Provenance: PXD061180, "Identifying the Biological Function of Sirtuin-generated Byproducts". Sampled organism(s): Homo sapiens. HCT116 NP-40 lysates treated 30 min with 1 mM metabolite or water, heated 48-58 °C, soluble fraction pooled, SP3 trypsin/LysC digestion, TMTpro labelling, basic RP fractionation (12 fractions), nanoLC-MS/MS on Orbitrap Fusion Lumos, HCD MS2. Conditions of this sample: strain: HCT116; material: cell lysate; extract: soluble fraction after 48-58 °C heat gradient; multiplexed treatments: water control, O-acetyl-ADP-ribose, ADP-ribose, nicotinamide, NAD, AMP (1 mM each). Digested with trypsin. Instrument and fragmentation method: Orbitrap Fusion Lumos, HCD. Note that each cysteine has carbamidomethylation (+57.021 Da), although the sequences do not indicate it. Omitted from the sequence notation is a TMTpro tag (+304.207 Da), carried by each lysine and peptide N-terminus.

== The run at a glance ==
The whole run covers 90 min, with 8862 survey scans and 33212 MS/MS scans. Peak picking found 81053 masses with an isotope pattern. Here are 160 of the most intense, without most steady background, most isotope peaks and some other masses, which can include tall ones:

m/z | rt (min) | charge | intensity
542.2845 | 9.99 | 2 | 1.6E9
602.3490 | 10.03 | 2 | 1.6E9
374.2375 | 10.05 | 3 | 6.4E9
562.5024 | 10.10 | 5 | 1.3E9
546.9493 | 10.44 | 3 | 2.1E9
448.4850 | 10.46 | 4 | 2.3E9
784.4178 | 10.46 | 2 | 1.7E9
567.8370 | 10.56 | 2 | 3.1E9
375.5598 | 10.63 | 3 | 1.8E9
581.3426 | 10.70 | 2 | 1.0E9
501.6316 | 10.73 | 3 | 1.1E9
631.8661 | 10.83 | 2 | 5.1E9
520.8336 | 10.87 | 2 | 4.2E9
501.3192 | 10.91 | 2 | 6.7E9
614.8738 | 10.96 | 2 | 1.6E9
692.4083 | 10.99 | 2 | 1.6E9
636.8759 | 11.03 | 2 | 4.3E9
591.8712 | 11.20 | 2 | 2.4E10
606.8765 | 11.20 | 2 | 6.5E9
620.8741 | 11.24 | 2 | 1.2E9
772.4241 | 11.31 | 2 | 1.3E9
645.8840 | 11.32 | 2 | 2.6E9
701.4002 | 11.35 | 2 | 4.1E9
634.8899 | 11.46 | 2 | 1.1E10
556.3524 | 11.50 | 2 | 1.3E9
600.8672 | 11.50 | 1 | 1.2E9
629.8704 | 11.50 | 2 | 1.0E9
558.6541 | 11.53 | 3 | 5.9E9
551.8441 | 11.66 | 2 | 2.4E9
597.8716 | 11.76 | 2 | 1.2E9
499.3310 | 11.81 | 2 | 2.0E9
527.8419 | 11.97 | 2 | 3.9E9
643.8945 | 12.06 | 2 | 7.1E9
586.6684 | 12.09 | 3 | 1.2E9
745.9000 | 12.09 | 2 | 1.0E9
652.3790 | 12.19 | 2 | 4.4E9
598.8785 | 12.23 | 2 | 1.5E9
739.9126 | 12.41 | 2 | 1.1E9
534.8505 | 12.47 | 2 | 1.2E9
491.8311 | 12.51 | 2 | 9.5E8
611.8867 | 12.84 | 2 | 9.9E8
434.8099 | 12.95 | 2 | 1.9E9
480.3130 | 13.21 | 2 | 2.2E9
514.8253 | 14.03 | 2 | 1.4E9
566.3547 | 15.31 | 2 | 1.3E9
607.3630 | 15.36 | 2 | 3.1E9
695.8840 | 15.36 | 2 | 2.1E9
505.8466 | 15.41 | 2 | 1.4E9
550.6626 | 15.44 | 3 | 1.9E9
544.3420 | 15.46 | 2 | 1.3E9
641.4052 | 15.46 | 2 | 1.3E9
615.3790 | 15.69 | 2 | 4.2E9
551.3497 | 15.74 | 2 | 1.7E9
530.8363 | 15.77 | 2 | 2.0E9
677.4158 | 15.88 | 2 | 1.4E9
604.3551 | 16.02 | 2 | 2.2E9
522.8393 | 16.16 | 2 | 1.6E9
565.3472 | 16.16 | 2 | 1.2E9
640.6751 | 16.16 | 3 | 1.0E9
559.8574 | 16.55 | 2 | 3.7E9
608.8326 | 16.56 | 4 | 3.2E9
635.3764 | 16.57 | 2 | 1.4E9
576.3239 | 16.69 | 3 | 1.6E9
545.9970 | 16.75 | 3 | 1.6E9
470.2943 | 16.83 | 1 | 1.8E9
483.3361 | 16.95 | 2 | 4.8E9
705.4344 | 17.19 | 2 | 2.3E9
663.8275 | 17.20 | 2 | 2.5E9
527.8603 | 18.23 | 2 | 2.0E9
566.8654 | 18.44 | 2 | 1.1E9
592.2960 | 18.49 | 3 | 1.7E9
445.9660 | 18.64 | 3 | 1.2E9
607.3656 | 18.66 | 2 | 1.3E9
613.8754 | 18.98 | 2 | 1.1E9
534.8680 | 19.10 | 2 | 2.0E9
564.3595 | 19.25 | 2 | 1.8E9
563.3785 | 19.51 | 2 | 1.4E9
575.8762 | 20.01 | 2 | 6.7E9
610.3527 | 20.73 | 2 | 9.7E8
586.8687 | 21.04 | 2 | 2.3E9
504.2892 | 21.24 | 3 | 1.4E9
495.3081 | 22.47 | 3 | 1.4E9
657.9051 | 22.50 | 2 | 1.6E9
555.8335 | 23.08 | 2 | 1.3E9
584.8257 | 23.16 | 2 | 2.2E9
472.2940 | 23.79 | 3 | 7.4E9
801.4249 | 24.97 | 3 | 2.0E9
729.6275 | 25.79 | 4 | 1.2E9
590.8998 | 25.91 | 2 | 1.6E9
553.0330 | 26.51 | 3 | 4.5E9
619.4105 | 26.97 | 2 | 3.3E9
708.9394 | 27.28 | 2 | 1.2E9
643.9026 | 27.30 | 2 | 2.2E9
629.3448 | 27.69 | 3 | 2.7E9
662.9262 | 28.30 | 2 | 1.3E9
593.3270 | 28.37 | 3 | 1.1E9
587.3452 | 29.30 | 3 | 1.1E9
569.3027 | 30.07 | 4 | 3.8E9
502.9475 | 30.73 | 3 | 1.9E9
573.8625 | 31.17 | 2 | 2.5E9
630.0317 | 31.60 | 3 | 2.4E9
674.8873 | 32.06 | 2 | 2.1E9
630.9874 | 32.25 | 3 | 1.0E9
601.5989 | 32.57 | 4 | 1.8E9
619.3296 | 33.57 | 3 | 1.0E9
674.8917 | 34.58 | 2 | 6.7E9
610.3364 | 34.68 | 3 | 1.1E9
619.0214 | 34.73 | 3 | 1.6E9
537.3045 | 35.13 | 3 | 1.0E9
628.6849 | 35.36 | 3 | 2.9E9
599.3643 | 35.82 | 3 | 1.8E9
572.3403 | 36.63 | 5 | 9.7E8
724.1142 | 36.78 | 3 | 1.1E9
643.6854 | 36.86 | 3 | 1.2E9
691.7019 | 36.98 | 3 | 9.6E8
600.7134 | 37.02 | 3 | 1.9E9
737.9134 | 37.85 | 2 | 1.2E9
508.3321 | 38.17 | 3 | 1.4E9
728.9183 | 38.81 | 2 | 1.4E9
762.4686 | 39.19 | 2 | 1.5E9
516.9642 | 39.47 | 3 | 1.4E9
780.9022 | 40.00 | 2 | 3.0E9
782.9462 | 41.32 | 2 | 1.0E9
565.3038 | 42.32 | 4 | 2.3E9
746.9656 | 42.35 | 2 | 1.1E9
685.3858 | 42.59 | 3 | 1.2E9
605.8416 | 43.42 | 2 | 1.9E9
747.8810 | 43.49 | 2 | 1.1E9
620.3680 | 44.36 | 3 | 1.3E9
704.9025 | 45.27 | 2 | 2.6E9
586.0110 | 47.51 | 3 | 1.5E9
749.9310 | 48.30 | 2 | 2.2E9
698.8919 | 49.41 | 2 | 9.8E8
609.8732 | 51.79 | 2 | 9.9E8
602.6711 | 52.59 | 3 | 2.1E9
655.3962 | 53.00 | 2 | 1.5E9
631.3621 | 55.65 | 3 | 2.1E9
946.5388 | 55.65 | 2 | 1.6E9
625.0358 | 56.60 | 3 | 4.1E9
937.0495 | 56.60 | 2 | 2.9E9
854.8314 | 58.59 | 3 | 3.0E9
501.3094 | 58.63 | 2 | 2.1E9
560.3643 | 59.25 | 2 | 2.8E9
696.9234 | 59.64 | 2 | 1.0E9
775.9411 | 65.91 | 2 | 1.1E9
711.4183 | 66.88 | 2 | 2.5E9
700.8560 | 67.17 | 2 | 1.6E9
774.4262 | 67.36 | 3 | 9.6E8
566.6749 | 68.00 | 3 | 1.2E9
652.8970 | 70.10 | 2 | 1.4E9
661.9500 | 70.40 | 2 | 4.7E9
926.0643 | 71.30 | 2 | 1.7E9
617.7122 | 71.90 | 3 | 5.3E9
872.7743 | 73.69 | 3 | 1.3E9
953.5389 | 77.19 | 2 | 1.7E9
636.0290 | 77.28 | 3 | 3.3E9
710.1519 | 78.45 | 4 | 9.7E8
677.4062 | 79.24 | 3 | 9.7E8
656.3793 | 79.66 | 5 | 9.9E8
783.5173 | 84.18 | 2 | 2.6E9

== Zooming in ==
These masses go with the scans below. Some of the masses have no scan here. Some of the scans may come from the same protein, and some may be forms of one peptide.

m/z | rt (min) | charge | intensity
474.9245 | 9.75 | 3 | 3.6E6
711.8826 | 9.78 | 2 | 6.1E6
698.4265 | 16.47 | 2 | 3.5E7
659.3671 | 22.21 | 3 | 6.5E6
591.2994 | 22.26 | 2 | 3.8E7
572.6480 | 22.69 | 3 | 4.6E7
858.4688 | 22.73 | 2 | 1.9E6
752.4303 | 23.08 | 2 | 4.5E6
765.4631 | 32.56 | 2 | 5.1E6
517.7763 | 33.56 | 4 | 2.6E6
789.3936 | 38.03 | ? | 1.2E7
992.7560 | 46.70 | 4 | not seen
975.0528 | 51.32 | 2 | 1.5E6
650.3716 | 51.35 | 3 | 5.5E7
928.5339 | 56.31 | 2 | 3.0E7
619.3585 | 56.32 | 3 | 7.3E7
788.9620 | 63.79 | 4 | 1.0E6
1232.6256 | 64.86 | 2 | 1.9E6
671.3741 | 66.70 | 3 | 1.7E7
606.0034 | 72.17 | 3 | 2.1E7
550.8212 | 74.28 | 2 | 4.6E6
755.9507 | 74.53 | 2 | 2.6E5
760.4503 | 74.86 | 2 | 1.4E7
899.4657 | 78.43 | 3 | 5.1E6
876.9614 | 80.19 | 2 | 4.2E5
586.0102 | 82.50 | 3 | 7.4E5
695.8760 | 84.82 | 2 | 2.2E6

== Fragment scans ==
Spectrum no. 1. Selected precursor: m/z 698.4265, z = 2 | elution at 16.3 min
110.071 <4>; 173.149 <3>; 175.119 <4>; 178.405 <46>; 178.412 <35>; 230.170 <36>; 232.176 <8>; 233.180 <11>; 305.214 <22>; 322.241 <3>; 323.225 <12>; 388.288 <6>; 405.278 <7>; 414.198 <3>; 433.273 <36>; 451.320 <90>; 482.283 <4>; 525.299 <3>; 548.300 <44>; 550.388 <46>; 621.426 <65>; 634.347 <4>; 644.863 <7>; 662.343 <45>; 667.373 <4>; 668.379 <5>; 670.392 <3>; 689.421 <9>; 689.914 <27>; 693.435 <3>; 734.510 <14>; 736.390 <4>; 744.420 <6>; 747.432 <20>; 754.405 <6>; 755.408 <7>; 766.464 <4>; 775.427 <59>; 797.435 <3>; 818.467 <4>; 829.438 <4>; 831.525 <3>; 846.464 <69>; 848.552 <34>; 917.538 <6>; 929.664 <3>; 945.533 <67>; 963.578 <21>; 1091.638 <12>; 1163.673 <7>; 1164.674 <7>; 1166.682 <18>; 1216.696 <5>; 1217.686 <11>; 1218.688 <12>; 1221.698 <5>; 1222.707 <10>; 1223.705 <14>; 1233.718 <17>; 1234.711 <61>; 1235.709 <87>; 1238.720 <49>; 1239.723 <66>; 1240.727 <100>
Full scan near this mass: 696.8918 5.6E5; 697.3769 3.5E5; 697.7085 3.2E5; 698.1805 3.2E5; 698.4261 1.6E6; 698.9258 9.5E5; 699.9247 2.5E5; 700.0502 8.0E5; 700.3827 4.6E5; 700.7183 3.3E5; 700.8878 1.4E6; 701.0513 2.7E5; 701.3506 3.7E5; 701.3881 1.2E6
Assigned peaks: y1 451.320 | b5 846.464 | b6 945.533 | y3 621.426 | b4 775.427 | y2 550.388 | b3 662.343 | b2 548.300 | b1 433.273 | y5 848.552 | p-NH3²⁺ 689.914 | intact tag 305.214 | y6 963.578 | a4 747.432 | y4 734.510 | p-H2O²⁺ 689.421 | a1 405.278 | a6 917.538 | a5 818.467 | a3 634.347 | b5-NH3 829.438 | y5-NH3 831.525 | int(DNIA) 414.198
Match: QDNIAVK
Confidence in the match: confident, 99%
Close rivals: none
Source protein: AP-3 complex subunit delta-1 (AP3D1, O14617)

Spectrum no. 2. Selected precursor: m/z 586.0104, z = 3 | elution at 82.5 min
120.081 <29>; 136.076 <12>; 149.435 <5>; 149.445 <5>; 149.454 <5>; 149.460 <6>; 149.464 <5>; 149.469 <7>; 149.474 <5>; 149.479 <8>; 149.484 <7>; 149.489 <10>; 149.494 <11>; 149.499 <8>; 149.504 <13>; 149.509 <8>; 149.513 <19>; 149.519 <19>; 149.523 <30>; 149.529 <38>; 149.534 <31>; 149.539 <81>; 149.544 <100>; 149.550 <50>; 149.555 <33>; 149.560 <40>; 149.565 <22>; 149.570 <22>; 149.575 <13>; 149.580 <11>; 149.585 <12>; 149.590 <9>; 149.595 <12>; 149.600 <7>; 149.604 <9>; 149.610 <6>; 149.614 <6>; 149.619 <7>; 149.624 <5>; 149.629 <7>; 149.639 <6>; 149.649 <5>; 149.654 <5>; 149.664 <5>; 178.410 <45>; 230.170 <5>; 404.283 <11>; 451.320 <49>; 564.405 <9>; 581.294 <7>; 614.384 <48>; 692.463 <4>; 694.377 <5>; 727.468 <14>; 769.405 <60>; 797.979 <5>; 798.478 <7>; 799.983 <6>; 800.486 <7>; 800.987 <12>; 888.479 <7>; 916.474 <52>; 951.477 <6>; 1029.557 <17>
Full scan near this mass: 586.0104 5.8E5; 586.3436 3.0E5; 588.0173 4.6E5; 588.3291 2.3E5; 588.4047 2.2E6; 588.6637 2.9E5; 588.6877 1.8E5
Assigned peaks: b4 769.405 | b5 916.474 | y1 451.320 | y2 614.384 | Imm-F 120.081 | b6 1029.557 | y3 727.468 | Imm-Y 136.076 | b1 404.283 | a5 888.479
Match: VYSDFLLYK
Confidence in the match: confident, 99%
Close rivals: none
Source protein: Cathepsin B (CTSB, P07858)

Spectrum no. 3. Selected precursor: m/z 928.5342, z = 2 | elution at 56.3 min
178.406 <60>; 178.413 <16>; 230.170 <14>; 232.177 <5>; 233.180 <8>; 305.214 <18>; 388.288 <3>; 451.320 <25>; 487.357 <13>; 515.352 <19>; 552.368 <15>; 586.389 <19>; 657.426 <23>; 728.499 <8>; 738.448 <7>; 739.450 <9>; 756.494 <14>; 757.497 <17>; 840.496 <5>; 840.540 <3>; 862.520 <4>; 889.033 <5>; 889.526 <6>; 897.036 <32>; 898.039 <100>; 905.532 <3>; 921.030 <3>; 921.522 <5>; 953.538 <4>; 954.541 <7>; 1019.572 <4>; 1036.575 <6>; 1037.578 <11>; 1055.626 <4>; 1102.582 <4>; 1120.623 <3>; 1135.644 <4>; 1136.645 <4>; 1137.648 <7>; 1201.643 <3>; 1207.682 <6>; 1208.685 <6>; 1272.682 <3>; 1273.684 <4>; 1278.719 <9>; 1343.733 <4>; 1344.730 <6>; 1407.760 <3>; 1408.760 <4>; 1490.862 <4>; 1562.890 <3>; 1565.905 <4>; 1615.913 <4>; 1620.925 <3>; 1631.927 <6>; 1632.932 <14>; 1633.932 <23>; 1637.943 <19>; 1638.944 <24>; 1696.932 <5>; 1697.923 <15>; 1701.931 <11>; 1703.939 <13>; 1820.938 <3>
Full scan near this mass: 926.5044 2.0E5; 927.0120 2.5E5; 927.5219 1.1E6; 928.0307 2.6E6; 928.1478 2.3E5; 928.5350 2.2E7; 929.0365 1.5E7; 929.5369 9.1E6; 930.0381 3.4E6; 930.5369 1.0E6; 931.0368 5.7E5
Assigned peaks: y1 451.320 | b4 657.426 | b2 515.352 | b3 586.389 | intact tag 305.214 | y2 552.368 | b5 756.494 | a2 487.357 | a5 728.499 | y3 738.448 | y6-CH4SO 1036.575 | y7-CH4SO+i 1136.645 | y7-CH4SO 1135.644 | y5 953.538
Match: PIAAVM(ox)NTWTK
Confidence in the match: confident, 99%
Close rivals: none
Source protein: Puromycin-sensitive aminopeptidase (NPEPPS, P55786)

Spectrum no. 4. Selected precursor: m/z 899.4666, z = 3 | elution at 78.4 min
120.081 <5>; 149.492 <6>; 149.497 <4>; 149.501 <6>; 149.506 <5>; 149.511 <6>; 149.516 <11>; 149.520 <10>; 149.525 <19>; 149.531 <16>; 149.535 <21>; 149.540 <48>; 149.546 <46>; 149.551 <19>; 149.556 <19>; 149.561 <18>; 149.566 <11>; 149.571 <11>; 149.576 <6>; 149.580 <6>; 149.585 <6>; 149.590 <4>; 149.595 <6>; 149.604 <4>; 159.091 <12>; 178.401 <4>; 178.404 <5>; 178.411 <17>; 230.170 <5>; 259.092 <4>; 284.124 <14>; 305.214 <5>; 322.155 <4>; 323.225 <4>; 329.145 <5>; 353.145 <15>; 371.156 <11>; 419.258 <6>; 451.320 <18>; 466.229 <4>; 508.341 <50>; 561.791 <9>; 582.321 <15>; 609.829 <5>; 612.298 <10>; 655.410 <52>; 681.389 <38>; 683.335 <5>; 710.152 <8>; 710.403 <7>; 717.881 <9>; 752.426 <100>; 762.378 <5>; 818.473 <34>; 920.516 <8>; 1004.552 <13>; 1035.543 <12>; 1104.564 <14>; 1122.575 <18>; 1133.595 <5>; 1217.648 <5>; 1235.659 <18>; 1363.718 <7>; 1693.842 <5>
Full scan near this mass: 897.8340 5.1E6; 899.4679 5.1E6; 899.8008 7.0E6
Assigned peaks: b4 752.426 | y3 655.410 | y2 508.341 | b3 681.389 | y4 818.473 | b8 1122.575 | y1 451.320 | b9 1235.659 | b2 582.321 | b8-H2O 1104.564 | int(PAD) 284.124 | y5 1004.552 | b7 1035.543 | Imm-W 159.091 | int(PADS) 371.156 | int(PADSIQ) 612.298 | b6 920.516 | b10 1363.718 | b1 419.258 | b9-H2O 1217.648 | int(QAE) 329.145 | intact tag 305.214 | y6 1133.595 | Imm-F 120.081 | int(EE) 259.092
Match: NYVAPADSIQAEEWYFGK
Confidence in the match: confident, 99%
Close rivals: none
Source protein: Tyrosine-protein kinase Yes (YES1, P07947)

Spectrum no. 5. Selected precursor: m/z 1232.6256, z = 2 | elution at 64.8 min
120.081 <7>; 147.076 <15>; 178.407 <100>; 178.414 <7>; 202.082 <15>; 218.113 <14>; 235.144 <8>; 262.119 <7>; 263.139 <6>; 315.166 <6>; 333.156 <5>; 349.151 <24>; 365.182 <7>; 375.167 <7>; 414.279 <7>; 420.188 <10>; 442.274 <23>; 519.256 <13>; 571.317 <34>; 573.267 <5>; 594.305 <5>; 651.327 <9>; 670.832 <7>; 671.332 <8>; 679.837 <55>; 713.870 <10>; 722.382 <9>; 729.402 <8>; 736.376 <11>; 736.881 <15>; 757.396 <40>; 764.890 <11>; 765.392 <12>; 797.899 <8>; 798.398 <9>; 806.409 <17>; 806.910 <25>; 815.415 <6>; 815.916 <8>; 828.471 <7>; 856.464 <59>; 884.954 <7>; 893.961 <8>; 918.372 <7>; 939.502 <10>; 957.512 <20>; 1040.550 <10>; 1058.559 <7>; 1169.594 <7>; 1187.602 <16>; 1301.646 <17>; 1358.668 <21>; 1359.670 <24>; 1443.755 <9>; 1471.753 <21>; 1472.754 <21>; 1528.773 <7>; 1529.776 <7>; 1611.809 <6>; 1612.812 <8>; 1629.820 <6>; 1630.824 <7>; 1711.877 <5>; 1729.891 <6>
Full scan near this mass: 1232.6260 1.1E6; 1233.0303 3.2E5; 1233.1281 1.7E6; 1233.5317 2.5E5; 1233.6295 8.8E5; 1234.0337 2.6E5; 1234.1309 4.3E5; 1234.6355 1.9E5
Assigned peaks: b4 856.464 | b3 757.396 | b2 571.317 | b12-H2O²⁺+i 806.910 | int(SNF) 349.151 | b9+i 1359.670 | b1 442.274 | b9 1358.668 | b10+i 1472.754 | b10 1471.753 | b5 957.512 | b8 1301.646 | b12-H2O²⁺ 806.409 | b7 1187.602 | y1 147.076 | int(SN) 202.082 | y2 218.113 | b11²⁺+i 765.392 | b11²⁺ 764.890 | int(SNFA) 420.188 | b5-H2O 939.502 | b6-H2O 1040.550 | a10 1443.755 | b12-H2O+i 1612.812 | b12²⁺+i 815.916 | a3 729.402 | y3 365.182 | int(NF) 262.119 | b11+i 1529.776 | a4 828.471 | Imm-F 120.081 | b14-NH3²⁺ 884.954 | b7-H2O 1169.594 | b12+i 1630.824 | b6 1058.559 | a1 414.279 | b11 1528.773 | b12-H2O 1611.809 | b12 1629.820 | b12²⁺ 815.415 | int(ISN) 315.166 | int(NFA) 333.156 | b13-NH3 1711.877
Match: HEWVTTENGIGTVGISNFAQ
Confidence in the match: confident, 99%
Close rivals: none
Source protein: Glycine cleavage system H protein, mitochondrial (GCSH, P23434)

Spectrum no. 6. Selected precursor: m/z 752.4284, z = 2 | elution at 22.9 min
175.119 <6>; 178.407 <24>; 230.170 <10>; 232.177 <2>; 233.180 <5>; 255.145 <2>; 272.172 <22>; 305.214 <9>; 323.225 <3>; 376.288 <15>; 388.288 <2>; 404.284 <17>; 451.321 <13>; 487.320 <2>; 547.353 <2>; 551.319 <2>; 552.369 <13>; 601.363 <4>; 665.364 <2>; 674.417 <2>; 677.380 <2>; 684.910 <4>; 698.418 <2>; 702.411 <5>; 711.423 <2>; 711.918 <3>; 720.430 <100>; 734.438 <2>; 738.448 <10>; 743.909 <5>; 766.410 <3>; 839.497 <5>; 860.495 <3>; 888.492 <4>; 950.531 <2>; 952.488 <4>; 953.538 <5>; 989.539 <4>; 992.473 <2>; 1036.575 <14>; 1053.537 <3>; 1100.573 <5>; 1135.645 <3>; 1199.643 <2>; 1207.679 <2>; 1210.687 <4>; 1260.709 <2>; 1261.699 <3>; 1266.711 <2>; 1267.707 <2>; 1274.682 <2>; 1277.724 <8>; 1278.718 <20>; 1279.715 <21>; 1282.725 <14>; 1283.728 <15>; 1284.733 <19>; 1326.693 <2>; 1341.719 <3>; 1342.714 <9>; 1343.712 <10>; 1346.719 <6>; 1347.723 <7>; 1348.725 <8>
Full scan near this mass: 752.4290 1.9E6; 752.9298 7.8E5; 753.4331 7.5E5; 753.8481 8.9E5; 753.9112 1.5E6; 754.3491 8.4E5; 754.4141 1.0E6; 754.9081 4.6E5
Compared with scan 3, the neutral mass is about 352.21 Da lighter. Recurring here: that scan's y1, y2, y3 and y5. Shifted by that mass: that scan's b5 to 404.284 (b1 here).
Assigned peaks: p-CH4SO²⁺ 720.430 | b1 404.284 | a1 376.288 | y6-CH4SO 1036.575 | y1 451.321 | y2 552.369 | y3 738.448 | intact tag 305.214 | y6 1100.573 | b4-CH4SO 702.411 | y4 839.497 | p-NH3²⁺ 743.909 | y5 953.538 | b5 952.488 | b5-CH4SO 888.492 | b6-CH4SO 989.539 | b3-CH4SO 601.363 | b6 1053.537 | b4 766.410 | b3 665.364 | b2-CH4SO 487.320 | b2 551.319
Match: VM(ox)NTWTK
Confidence in the match: confident, 99%
Close rivals: none
Source protein: Puromycin-sensitive aminopeptidase (NPEPPS, P55786)

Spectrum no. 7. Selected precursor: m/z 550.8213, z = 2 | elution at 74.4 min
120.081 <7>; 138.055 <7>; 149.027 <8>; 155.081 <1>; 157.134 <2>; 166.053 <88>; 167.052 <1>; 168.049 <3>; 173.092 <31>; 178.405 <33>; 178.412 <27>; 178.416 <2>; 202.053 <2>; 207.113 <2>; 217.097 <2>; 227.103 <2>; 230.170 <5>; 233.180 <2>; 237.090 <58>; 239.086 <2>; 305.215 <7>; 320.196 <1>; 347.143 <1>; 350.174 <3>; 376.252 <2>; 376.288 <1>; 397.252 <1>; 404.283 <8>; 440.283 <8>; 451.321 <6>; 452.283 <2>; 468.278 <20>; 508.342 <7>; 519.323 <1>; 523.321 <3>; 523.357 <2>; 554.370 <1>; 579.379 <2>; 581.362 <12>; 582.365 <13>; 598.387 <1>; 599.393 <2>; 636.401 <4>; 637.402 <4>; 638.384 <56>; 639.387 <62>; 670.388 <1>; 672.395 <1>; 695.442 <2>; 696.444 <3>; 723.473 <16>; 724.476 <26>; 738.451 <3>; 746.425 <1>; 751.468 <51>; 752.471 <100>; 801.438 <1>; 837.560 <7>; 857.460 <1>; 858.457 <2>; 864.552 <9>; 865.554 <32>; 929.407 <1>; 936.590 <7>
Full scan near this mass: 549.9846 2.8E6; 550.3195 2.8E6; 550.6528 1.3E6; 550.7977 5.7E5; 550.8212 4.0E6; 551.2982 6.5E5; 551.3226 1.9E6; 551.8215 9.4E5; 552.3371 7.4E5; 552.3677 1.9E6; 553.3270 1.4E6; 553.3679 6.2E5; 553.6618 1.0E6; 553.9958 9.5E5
Assigned peaks: y1 166.053 | y2 237.090 | b3 638.384 | b4 751.468 | y2-CH4SO 173.092 | b1 468.278 | a4 723.473 | b2 581.362 | b5 864.552 | a1 440.283 | intact tag 305.215 | y3 350.174
Match: YLGLLAM(ox)
Confidence in the match: confident, 99%
Close rivals: none
Source protein: AP-3 complex subunit delta-1 (AP3D1, O14617)

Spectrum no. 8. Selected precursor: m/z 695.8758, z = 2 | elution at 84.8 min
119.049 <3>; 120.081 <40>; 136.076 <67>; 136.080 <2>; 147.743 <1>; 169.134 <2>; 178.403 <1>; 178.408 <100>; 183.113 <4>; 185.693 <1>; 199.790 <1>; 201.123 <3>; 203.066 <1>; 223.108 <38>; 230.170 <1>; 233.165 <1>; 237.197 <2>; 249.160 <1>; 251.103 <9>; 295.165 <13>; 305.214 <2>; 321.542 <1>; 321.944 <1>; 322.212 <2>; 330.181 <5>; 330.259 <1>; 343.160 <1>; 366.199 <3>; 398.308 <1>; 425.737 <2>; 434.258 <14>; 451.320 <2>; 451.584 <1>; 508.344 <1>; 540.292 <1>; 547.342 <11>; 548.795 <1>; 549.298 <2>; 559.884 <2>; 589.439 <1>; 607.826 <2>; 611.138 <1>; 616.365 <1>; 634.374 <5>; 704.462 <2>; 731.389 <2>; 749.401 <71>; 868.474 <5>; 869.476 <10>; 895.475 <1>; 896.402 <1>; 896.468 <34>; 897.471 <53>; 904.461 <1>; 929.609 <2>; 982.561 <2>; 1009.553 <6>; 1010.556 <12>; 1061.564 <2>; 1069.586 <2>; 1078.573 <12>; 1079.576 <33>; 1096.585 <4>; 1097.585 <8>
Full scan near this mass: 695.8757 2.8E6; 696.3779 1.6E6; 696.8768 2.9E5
Assigned peaks: b4 749.401 | Imm-Y 136.076 | Imm-F 120.081 | int(SY-CO) 223.108 | b5 896.468 | b1 434.258 | y2 295.165 | b7-H2O 1078.573 | b2 547.342 | int(SY) 251.103 | b6 1009.553 | b3 634.374 | a5 868.474 | b7 1096.585 | int(LS-H2O) 183.113 | int(LS) 201.123 | b4-H2O 731.389 | intact tag 305.214 | b3-H2O 616.365 | int(SD) 203.066
Match: ELSDFISYL
Confidence in the match: confident, 99%
Close rivals: none
Source protein: Protein disulfide-isomerase A3 (PDIA3, P30101)

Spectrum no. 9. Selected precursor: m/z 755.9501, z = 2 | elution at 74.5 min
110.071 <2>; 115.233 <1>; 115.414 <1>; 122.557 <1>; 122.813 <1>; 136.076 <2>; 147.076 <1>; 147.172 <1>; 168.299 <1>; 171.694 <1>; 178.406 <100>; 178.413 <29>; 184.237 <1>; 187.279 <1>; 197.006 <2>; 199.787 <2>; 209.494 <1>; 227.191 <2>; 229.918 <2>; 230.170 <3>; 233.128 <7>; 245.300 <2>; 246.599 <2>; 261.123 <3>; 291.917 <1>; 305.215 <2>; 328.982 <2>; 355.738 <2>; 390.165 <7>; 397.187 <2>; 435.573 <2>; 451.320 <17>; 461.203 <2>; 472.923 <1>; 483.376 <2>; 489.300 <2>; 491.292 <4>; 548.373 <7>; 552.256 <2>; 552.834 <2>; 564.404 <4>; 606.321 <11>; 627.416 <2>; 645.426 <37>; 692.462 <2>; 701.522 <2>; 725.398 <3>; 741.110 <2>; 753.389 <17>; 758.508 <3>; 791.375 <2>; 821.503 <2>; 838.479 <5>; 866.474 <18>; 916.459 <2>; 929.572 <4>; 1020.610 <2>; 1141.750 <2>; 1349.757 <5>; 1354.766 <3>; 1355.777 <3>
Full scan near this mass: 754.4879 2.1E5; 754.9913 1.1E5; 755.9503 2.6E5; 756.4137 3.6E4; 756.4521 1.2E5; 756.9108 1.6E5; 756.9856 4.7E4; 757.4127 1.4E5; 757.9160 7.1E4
Assigned peaks: y3 645.426 | b4 866.474 | y1 451.320 | b3 753.389 | b2 606.321 | y2 548.373 | a4 838.479 | b1 491.292 | y4 758.508 | a3 725.398 | intact tag 305.215 | y3-H2O 627.416 | y6 1020.610
Match: WDFLPPK
Confidence in the match: confident, 99%
Close rivals: none
Source protein: Calreticulin (CALR, P27797)

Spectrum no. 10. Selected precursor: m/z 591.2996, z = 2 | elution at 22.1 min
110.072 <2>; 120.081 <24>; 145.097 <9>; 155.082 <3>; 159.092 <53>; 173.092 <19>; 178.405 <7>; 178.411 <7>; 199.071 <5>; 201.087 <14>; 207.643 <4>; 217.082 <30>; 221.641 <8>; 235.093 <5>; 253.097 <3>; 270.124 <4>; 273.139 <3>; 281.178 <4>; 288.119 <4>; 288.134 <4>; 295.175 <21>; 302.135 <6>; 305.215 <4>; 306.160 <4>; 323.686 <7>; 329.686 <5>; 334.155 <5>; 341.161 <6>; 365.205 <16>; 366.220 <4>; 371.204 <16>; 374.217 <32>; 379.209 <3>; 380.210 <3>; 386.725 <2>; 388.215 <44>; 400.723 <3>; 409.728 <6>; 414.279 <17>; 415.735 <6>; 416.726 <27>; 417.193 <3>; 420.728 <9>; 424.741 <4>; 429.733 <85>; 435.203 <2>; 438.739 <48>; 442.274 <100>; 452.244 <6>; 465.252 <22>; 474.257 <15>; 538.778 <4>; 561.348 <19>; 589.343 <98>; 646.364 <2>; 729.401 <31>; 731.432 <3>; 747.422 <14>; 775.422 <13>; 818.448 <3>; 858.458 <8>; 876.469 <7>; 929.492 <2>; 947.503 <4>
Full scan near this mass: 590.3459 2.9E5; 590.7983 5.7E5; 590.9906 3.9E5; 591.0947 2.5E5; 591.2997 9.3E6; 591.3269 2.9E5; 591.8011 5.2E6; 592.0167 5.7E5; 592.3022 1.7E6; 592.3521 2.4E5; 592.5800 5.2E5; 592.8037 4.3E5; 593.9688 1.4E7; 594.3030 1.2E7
Assigned peaks: b1 442.274 | b2 589.343 | b4-H2O²⁺ 429.733 | Imm-W 159.092 | b4²⁺ 438.739 | y2-H2O 217.082 | Imm-F 120.081 | b5-H2O²⁺ 465.252 | int(TA) 173.092 | a2 561.348 | a1 414.279 | b5²⁺ 474.257 | int(AE) 201.087 | a3 747.422 | b3 775.422 | int(TA-CO) 145.097 | b4-H2O 858.458 | b4 876.469 | int(TAE) 302.135 | y2 235.093 | int(FW) 334.155 | int(WT-H2O) 270.124 | b5 947.503 | int(FW-CO) 306.160 | intact tag 305.215 | b6²⁺ 538.778 | y3-H2O 288.119 | int(WT) 288.134 | int(FWT-H2O) 417.193 | int(TA-H2O) 155.082 | int(FWT) 435.203 | b5-H2O 929.492 | Imm-H 110.072
Match: HFWTAES
Confidence in the match: confident, 98%
Close rivals: none
Source protein: Isoform 2 of Ubiquitin-associated protein 2-like (UBAP2L, Q14157-1)

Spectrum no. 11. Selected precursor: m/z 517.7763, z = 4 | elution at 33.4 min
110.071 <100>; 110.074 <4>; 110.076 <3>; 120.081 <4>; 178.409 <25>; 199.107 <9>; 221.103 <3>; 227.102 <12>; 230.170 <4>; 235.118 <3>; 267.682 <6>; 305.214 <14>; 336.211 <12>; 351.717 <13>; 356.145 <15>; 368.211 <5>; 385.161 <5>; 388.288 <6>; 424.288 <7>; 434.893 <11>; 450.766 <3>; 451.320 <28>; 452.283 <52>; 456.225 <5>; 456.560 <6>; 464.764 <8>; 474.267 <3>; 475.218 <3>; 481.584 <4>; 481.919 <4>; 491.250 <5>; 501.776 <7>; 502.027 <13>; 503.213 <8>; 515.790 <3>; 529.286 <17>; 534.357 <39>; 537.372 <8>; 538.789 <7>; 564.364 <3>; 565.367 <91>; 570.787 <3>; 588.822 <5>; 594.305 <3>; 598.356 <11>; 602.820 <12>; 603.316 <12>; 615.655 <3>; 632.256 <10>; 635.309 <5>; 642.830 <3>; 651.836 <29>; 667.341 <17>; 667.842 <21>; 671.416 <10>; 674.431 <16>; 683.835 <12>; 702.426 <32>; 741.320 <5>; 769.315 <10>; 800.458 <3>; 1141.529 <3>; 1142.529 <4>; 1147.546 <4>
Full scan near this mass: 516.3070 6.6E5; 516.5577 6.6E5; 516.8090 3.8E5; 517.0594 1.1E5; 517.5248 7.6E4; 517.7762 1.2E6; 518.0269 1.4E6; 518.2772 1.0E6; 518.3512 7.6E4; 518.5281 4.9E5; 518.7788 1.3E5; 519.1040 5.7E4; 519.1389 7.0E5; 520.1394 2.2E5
Assigned peaks: Imm-H 110.071 | b2 565.367 | b1 452.283 | y2-CH4SO 534.357 | b3 702.426 | y8-CH4SO²⁺ 651.836 | y1 451.320 | b8²⁺+i 667.842 | b6²⁺ 529.286 | b8²⁺ 667.341 | a3 674.431 | int(PEE) 356.145 | intact tag 305.214 | b3²⁺ 351.717 | p-CH4SO⁴⁺+i 502.027 | b7²⁺+i 603.316 | y8²⁺ 683.835 | y3-CH4SO²⁺ 336.211 | b7²⁺ 602.820 | int(PE) 227.102 | y2 598.356 | y3-CH4SO 671.416 | int(PEEFEH) 769.315 | int(PEEFE) 632.256 | int(PE-CO) 199.107 | a2 537.372 | b5²⁺ 464.764 | int(PEEF) 503.213 | p-CH4SO⁴⁺ 501.776 | y6-CH4SO²⁺ 538.789 | a1 424.288 | y8³⁺+i 456.560 | y7²⁺ 635.309 | y3²⁺ 368.211 | y8³⁺ 456.225 | Imm-F 120.081 | y6²⁺ 570.787 | int(HP) 235.118 | y4-CH4SO 800.458
Match: FLHPEEFEHM(ox)K
Confidence in the match: confident, 99%
Close rivals: none
Source protein: Reticulocalbin-1 (RCN1, Q15293)

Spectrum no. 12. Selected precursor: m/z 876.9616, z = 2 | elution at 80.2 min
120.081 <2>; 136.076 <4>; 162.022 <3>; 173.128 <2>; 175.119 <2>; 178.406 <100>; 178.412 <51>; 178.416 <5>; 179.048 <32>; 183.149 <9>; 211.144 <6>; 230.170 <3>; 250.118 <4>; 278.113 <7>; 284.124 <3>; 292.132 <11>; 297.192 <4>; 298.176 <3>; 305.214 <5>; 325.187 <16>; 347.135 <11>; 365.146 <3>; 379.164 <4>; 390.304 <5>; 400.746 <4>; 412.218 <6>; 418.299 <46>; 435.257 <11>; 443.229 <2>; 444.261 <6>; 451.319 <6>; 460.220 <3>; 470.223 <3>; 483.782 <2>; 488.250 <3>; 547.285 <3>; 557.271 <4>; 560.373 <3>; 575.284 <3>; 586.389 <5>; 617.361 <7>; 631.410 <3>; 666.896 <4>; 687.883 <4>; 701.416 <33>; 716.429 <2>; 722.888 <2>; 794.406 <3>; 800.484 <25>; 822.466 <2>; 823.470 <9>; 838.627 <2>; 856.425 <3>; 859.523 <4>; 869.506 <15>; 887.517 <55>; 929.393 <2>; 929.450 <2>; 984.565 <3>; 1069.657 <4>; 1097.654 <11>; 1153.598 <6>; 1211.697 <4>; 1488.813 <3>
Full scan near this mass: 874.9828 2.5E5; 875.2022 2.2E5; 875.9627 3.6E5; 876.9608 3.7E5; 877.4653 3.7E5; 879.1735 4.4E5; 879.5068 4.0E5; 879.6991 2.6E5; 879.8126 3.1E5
Assigned peaks: b6 887.517 | b1 418.299 | b4 701.416 | y1 179.048 | b5 800.484 | int(PIN) 325.187 | b6-H2O 869.506 | y2 292.132 | int(NYS-H2O) 347.135 | b8 1097.654 | int(PI-CO) 183.149 | int(NY) 278.113 | int(SPIN) 412.218 | int(PI) 211.144 | intact tag 305.214 | a1 390.304 | b3 586.389 | b9 1211.697 | int(NY-CO) 250.118 | a8 1069.657 | y3 379.164 | Imm-Y 136.076 | a6 859.523 | int(PINY) 488.250 | int(PAD) 284.124 | int(SPI) 298.176 | int(NYS) 365.146 | b7 984.565 | int(PINYS) 575.284 | int(PADVS) 470.223
Match: LPADVSPINYSLC
Confidence in the match: confident, 99%
Close rivals: none
Source protein: Puromycin-sensitive aminopeptidase (NPEPPS, P55786)

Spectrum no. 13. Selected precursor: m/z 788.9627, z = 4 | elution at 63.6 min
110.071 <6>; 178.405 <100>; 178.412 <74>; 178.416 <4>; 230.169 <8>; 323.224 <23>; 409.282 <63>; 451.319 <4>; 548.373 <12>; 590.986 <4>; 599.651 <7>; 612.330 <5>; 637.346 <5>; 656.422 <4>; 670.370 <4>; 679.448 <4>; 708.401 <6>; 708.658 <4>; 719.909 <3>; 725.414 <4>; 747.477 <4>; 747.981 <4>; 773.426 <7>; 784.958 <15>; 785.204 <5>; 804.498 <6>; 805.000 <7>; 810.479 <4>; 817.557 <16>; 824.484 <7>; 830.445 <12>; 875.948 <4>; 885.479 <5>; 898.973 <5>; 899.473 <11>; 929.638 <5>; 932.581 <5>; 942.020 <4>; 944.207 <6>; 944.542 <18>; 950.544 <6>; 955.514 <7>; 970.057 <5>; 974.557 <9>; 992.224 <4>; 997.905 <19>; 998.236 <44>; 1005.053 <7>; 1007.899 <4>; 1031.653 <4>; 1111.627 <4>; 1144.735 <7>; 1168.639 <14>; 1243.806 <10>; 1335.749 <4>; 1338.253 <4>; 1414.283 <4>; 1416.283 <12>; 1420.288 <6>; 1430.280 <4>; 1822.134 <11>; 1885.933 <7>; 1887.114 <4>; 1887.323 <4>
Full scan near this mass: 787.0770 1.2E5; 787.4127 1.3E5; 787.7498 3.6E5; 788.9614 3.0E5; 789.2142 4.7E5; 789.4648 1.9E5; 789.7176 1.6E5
Assigned peaks: no ion series assigned
Match: no reliable match

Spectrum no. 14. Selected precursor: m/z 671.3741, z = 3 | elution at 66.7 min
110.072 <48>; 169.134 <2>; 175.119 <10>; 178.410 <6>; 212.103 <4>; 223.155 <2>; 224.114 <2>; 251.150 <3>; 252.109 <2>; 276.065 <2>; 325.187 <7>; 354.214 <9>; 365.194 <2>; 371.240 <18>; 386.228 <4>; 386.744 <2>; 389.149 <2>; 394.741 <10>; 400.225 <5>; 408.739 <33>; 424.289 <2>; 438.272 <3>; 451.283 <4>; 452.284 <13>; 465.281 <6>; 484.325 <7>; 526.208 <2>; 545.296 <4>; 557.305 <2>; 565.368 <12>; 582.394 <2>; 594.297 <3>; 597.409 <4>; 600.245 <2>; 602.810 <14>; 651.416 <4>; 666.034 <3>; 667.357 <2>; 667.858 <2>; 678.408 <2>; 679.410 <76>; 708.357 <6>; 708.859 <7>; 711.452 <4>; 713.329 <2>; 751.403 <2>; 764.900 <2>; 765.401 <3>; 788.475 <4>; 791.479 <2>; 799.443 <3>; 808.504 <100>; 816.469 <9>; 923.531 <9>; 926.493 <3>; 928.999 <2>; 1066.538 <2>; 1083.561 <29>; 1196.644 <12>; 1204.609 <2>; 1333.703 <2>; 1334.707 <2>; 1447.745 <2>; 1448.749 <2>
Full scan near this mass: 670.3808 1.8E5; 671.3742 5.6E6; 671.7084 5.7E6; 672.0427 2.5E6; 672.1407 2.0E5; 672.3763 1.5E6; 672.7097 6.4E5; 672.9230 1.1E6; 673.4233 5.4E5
Assigned peaks: y7 808.504 | b3 679.410 | Imm-H 110.072 | b4²⁺ 408.739 | y9 1083.561 | y3 371.240 | b7²⁺ 602.810 | b1 452.284 | y10 1196.644 | b2 565.368 | y1 175.119 | y3-NH3 354.214 | b4 816.469 | y8 923.531 | y4 484.325 | int(PNI) 325.187 | b9²⁺+i 708.859 | b9²⁺ 708.357 | b5²⁺ 465.281 | b4-NH3²⁺ 400.225 | a3 651.416 | int(PN) 212.103 | y6 711.452 | a4 788.475 | y5 597.409 | b6²⁺ 545.296 | b4-NH3 799.443 | b7-NH3²⁺ 594.297 | int(PNII) 438.272 | int(HL) 251.150 | y11+i 1334.707 | y11 1333.703 | a1 424.289 | y12+i 1448.749 | y7-NH3 791.479 | int(HL-CO) 223.155 | int(NH-CO) 224.114 | b7 1204.609 | int(HLCD) 526.208 | y11²⁺+i 667.858 | int(CD) 276.065 | b10²⁺ 764.900 | y12 1447.745 | y11²⁺ 667.357 | int(NH) 252.109 | y9-NH3 1066.538 | int(INH) 365.194 | int(LCD) 389.149
Match: FINHLCDPNIIPVR
Confidence in the match: confident, 99%
Close rivals: none
Source protein: Histone-lysine N-methyltransferase EHMT2 (EHMT2, Q96KQ7)

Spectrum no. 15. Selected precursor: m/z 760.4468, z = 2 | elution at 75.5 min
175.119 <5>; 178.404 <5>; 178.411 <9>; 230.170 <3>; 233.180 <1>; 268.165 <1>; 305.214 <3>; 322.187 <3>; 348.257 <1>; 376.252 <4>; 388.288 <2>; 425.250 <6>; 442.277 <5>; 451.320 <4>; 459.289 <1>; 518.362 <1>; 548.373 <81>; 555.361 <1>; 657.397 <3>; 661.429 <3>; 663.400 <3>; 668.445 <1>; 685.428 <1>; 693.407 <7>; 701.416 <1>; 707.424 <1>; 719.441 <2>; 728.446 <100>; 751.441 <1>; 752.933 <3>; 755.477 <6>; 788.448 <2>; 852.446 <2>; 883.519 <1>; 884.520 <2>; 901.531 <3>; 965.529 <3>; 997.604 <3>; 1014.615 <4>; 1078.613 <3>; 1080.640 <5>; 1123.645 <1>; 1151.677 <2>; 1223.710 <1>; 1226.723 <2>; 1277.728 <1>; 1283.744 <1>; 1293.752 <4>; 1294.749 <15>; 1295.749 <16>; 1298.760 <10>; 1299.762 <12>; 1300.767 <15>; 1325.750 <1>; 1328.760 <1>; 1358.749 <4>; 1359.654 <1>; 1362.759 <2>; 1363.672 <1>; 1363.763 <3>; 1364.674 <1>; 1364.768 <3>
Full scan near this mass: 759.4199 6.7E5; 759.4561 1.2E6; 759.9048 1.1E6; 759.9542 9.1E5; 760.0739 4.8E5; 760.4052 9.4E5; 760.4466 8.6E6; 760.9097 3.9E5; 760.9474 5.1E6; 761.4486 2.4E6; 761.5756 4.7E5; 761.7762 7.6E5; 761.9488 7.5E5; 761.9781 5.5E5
Assigned peaks: p-CH4SO²⁺ 728.446 | y7 755.477 | y4-NH3 425.250 | y10-CH4SO 1080.640 | y4 442.277 | y1 175.119 | b7-CH4SO 1014.615 | b1 376.252 | b6-CH4SO 901.531 | y9 997.604 | intact tag 305.214 | b7 1078.613 | b6 965.529 | y8 884.520 | b5-CH4SO 788.448 | b5 852.446 | y5 555.361 | p-H2O²⁺ 751.441 | b4-CH4SO 701.416 | a1 348.257 | y6 668.445 | b2-CH4SO 459.289
Match: AM(ox)LESLLPGIR
Confidence in the match: probable, 90%
Close rivals: none
Source protein: Puromycin-sensitive aminopeptidase (NPEPPS, P55786)

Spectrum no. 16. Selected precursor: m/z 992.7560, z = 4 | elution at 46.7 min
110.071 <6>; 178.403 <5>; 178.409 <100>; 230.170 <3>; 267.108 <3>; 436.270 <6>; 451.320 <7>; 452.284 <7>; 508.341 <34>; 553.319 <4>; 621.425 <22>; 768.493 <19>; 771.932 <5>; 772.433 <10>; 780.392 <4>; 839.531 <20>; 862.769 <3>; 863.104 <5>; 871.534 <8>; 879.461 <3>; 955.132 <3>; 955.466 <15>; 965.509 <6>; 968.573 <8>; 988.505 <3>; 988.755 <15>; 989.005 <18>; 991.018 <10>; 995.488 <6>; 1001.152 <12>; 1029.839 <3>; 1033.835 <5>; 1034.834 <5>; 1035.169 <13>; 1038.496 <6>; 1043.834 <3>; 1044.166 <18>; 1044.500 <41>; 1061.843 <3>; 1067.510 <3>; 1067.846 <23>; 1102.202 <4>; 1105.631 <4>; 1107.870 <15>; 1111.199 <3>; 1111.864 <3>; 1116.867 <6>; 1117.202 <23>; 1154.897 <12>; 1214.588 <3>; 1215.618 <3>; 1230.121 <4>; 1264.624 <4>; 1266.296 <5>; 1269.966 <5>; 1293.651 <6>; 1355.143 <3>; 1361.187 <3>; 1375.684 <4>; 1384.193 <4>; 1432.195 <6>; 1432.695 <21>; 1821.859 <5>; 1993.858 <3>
Assigned peaks: y2 508.341 | y3 621.425 | y22-NH3²⁺ 1432.695 | y5 839.531 | y4 768.493 | b15²⁺ 991.018 | y6 968.573 | b5 871.534 | y1 451.320 | Imm-H 110.071 | b5²⁺ 436.270 | b22²⁺ 1432.195 | b11²⁺ 771.932 | y7²⁺ 553.319 | y7 1105.631 | b24³⁺ 1043.834 | p-NH3⁴⁺ 988.505 | b25³⁺ 1067.510 | b22³⁺ 955.132
Match: VVRPDSELGERPPEDNQSFQYDHEAFLGK
Confidence in the match: probable, 90%
Close rivals: none
Source protein: Reticulocalbin-1 (RCN1, Q15293)

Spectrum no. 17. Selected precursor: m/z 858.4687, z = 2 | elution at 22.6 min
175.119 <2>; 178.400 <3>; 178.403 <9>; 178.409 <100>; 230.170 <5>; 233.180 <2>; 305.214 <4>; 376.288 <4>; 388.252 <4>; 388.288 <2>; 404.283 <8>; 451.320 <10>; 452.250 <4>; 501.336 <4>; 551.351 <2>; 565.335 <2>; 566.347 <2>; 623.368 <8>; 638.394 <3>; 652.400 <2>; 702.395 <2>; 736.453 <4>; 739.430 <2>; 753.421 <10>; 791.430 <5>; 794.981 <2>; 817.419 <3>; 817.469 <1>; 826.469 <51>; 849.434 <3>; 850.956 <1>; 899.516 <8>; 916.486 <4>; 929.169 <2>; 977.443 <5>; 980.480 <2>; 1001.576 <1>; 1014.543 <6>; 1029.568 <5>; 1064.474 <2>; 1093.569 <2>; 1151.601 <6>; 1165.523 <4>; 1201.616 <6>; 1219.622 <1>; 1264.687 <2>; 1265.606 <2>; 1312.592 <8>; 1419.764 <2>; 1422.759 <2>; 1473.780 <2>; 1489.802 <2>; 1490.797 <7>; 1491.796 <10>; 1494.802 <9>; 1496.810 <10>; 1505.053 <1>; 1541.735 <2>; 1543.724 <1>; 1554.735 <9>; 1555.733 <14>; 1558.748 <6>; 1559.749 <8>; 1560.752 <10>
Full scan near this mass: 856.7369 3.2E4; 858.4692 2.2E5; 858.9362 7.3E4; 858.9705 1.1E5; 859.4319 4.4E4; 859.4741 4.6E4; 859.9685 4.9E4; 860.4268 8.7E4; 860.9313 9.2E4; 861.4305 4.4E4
Assigned peaks: p-CH4SO²⁺ 826.469 | y1 451.320 | b4-CH4SO 753.421 | y5 899.516 | y3 623.368 | b8-CH4SO 1201.616 | y6 1014.543 | y7 1151.601 | b6-CH4SO 1029.568 | b1 452.250 | y4 736.453 | intact tag 305.214 | b5-CH4SO 916.486 | b2-CH4SO 501.336 | b4 817.419 | b3-CH4SO 638.394 | b3 702.395 | b8 1265.606 | y2 566.347 | b5 980.480 | y8 1264.687 | b2 565.335 | b6 1093.569
Match: M(ox)LHDYIGDK
Confidence in the match: probable, 90%
Close rivals: none
Source protein: Puromycin-sensitive aminopeptidase (NPEPPS, P55786) (or a close relative)

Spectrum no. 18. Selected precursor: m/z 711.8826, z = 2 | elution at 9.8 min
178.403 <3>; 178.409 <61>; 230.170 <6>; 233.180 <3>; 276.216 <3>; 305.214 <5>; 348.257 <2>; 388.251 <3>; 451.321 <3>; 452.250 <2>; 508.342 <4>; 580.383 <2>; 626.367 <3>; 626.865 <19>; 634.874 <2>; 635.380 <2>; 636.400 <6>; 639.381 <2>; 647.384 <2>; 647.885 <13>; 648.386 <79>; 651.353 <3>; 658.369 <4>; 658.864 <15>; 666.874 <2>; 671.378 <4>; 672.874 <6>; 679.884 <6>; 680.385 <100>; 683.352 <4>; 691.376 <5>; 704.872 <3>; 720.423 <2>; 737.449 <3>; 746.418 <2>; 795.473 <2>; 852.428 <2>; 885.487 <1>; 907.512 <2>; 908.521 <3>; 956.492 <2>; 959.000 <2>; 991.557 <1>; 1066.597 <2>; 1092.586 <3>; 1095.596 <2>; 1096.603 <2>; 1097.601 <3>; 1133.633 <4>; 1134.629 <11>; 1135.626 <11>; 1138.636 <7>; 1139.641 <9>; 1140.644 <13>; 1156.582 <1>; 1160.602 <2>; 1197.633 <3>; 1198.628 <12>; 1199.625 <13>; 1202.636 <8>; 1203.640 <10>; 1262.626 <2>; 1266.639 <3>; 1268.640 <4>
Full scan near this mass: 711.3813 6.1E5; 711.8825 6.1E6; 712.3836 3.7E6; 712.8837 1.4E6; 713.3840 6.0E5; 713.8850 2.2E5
Assigned peaks: p-CH4SO²⁺ 679.884 | y4 636.400 | intact tag 305.214 | y2 508.342 | y5 737.449 | y1 451.321 | b1 452.250 | y5-NH3 720.423 | y7-CH4SO 907.512
Match: M(ox)SM(ox)TGAGK
Confidence in the match: probable, 90%
Close rivals: none
Source protein: Histone-lysine N-methyltransferase EHMT2 (EHMT2, Q96KQ7)

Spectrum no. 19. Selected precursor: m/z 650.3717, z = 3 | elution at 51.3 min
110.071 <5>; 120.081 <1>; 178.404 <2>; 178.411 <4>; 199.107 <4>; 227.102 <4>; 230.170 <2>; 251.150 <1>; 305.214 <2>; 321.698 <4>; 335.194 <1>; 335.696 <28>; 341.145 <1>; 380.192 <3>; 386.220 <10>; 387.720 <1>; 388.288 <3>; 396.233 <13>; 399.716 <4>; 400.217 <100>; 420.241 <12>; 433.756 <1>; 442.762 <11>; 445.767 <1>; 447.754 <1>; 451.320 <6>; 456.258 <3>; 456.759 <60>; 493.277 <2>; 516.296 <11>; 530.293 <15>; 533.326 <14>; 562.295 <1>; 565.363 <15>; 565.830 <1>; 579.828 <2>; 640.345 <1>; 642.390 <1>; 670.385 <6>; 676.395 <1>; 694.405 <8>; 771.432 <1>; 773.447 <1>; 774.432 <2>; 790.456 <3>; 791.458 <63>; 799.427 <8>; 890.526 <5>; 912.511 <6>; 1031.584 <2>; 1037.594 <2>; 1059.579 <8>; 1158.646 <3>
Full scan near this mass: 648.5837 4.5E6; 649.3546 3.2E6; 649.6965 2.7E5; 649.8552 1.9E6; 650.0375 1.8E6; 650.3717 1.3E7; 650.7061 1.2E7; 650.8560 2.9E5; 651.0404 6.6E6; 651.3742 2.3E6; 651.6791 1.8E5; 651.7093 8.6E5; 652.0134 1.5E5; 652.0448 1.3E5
Assigned peaks: b4²⁺ 400.217 | y4 791.458 | b5²⁺ 456.759 | b3²⁺ 335.696 | b6²⁺ 530.293 | y2 565.363 | b2 533.326 | y4²⁺ 396.233 | b1 420.241 | y3 694.405 | b6 1059.579 | b4 799.427 | b3 670.385 | b5 912.511 | y1 451.320 | Imm-H 110.071 | y5 890.526 | int(PE) 227.102 | int(PE-CO) 199.107 | b7 1158.646 | int(IHE) 380.192 | a6 1031.584 | intact tag 305.214 | y6 1037.594 | int(IHEL) 493.277 | y4-NH3 774.432 | b7²⁺ 579.828 | Imm-F 120.081 | int(IH) 251.150 | y4-H2O 773.447 | a3 642.390 | b5-H2O²⁺ 447.754 | y3-H2O 676.395 | y4-NH3²⁺ 387.720 | int(PEN) 341.145 | a4 771.432 | y5²⁺ 445.767
Match: DIHELFVPENK
Confidence in the match: confident, 99%
Close rivals: none
Source protein: Bifunctional 3'-phosphoadenosine 5'-phosphosulfate synthase 2 (PAPSS2, O95340)

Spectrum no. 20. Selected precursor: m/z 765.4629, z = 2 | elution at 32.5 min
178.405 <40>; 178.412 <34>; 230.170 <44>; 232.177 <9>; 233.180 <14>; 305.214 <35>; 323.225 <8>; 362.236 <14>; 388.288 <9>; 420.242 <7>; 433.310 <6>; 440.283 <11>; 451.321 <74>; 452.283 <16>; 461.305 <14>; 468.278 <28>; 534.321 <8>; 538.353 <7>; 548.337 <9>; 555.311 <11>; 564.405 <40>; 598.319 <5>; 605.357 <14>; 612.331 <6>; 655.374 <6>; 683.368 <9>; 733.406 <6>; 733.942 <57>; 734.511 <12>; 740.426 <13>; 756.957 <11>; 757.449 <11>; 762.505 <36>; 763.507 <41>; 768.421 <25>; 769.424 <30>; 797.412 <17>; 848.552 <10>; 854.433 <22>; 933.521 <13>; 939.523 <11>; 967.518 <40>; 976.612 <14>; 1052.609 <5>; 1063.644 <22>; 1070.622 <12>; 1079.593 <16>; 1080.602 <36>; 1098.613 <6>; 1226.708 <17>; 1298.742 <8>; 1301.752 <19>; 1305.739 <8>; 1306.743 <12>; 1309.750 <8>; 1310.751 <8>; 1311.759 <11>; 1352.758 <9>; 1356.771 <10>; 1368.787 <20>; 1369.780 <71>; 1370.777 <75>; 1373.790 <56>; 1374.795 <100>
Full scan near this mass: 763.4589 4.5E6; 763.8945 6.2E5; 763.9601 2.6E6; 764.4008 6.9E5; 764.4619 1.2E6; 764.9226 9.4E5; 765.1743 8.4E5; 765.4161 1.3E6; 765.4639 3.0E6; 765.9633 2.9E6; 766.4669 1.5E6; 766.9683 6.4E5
Assigned peaks: y1 451.321 | y2 564.405 | y4 762.505 | intact tag 305.214 | b5 768.421 | b2 461.305 | b4 605.357 | b1 362.236 | a5 740.426 | p-NH3²⁺ 756.957 | b3 548.337 | a2 433.310
Match: GVSGYPTLK
Confidence in the match: confident, 99%
Close rivals: none
Source protein: Protein disulfide-isomerase A3 (PDIA3, P30101)

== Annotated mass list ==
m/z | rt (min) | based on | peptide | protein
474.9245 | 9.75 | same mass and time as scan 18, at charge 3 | M(ox)SM(ox)TGAGK | EHMT2
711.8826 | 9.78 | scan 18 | M(ox)SM(ox)TGAGK | EHMT2
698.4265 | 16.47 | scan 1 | QDNIAVK | AP3D1
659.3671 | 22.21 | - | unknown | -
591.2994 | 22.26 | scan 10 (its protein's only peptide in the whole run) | HFWTAES | UBAP2L (rests on one peptide)
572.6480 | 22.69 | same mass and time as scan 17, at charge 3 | M(ox)LHDYIGDK | NPEPPS (or a close relative)
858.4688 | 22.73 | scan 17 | M(ox)LHDYIGDK | NPEPPS (or a close relative)
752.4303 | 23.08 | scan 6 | VM(ox)NTWTK | NPEPPS
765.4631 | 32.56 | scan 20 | GVSGYPTLK | PDIA3
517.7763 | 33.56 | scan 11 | FLHPEEFEHM(ox)K | RCN1
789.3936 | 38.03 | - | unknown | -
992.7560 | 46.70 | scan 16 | VVRPDSELGERPPEDNQSFQYDHEAFLGK | RCN1
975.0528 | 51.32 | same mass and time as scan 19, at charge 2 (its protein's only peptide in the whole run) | DIHELFVPENK | PAPSS2 (rests on one peptide)
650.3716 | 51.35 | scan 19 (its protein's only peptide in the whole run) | DIHELFVPENK | PAPSS2 (rests on one peptide)
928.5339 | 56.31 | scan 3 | PIAAVM(ox)NTWTK | NPEPPS
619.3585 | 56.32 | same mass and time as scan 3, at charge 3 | PIAAVM(ox)NTWTK | NPEPPS
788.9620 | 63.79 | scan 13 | unknown | -
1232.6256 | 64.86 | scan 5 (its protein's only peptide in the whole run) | HEWVTTENGIGTVGISNFAQ | GCSH (rests on one peptide)
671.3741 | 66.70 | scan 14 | FINHLCDPNIIPVR | EHMT2
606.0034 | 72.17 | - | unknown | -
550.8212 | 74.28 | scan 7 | YLGLLAM(ox) | AP3D1
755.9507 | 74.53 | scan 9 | WDFLPPK | CALR
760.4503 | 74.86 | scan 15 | AM(ox)LESLLPGIR | NPEPPS
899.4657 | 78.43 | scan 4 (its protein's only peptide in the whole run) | NYVAPADSIQAEEWYFGK | YES1 (rests on one peptide)
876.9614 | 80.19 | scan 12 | LPADVSPINYSLC | NPEPPS
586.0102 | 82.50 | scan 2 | VYSDFLLYK | CTSB
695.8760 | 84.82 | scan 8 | ELSDFISYL | PDIA3

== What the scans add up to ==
- Scans 1 and 7: 2 peptides of AP-3 complex subunit delta-1 (AP3D1, O14617). These scans cover residues 49-55 and 321-327 of its 1153 residues.
- Scans 3, 6, 12, 15 and 17: 5 peptides of Puromycin-sensitive aminopeptidase (NPEPPS, P55786). These scans cover residues 54-66, 447-455, 489-499 and 596-606 of its 919 residues. 1 of the peptides could also come from a close relative.
- Scans 8 and 20: 2 peptides of Protein disulfide-isomerase A3 (PDIA3, P30101). These scans cover residues 96-104 and 472-480 of its 505 residues.
- Scans 11 and 16: 2 peptides of Reticulocalbin-1 (RCN1, Q15293). These scans cover residues 38-66 and 194-204 of its 331 residues.
- Scans 14 and 18: 2 peptides of Histone-lysine N-methyltransferase EHMT2 (EHMT2, Q96KQ7). These scans cover residues 132-139 and 1110-1123 of its 1210 residues.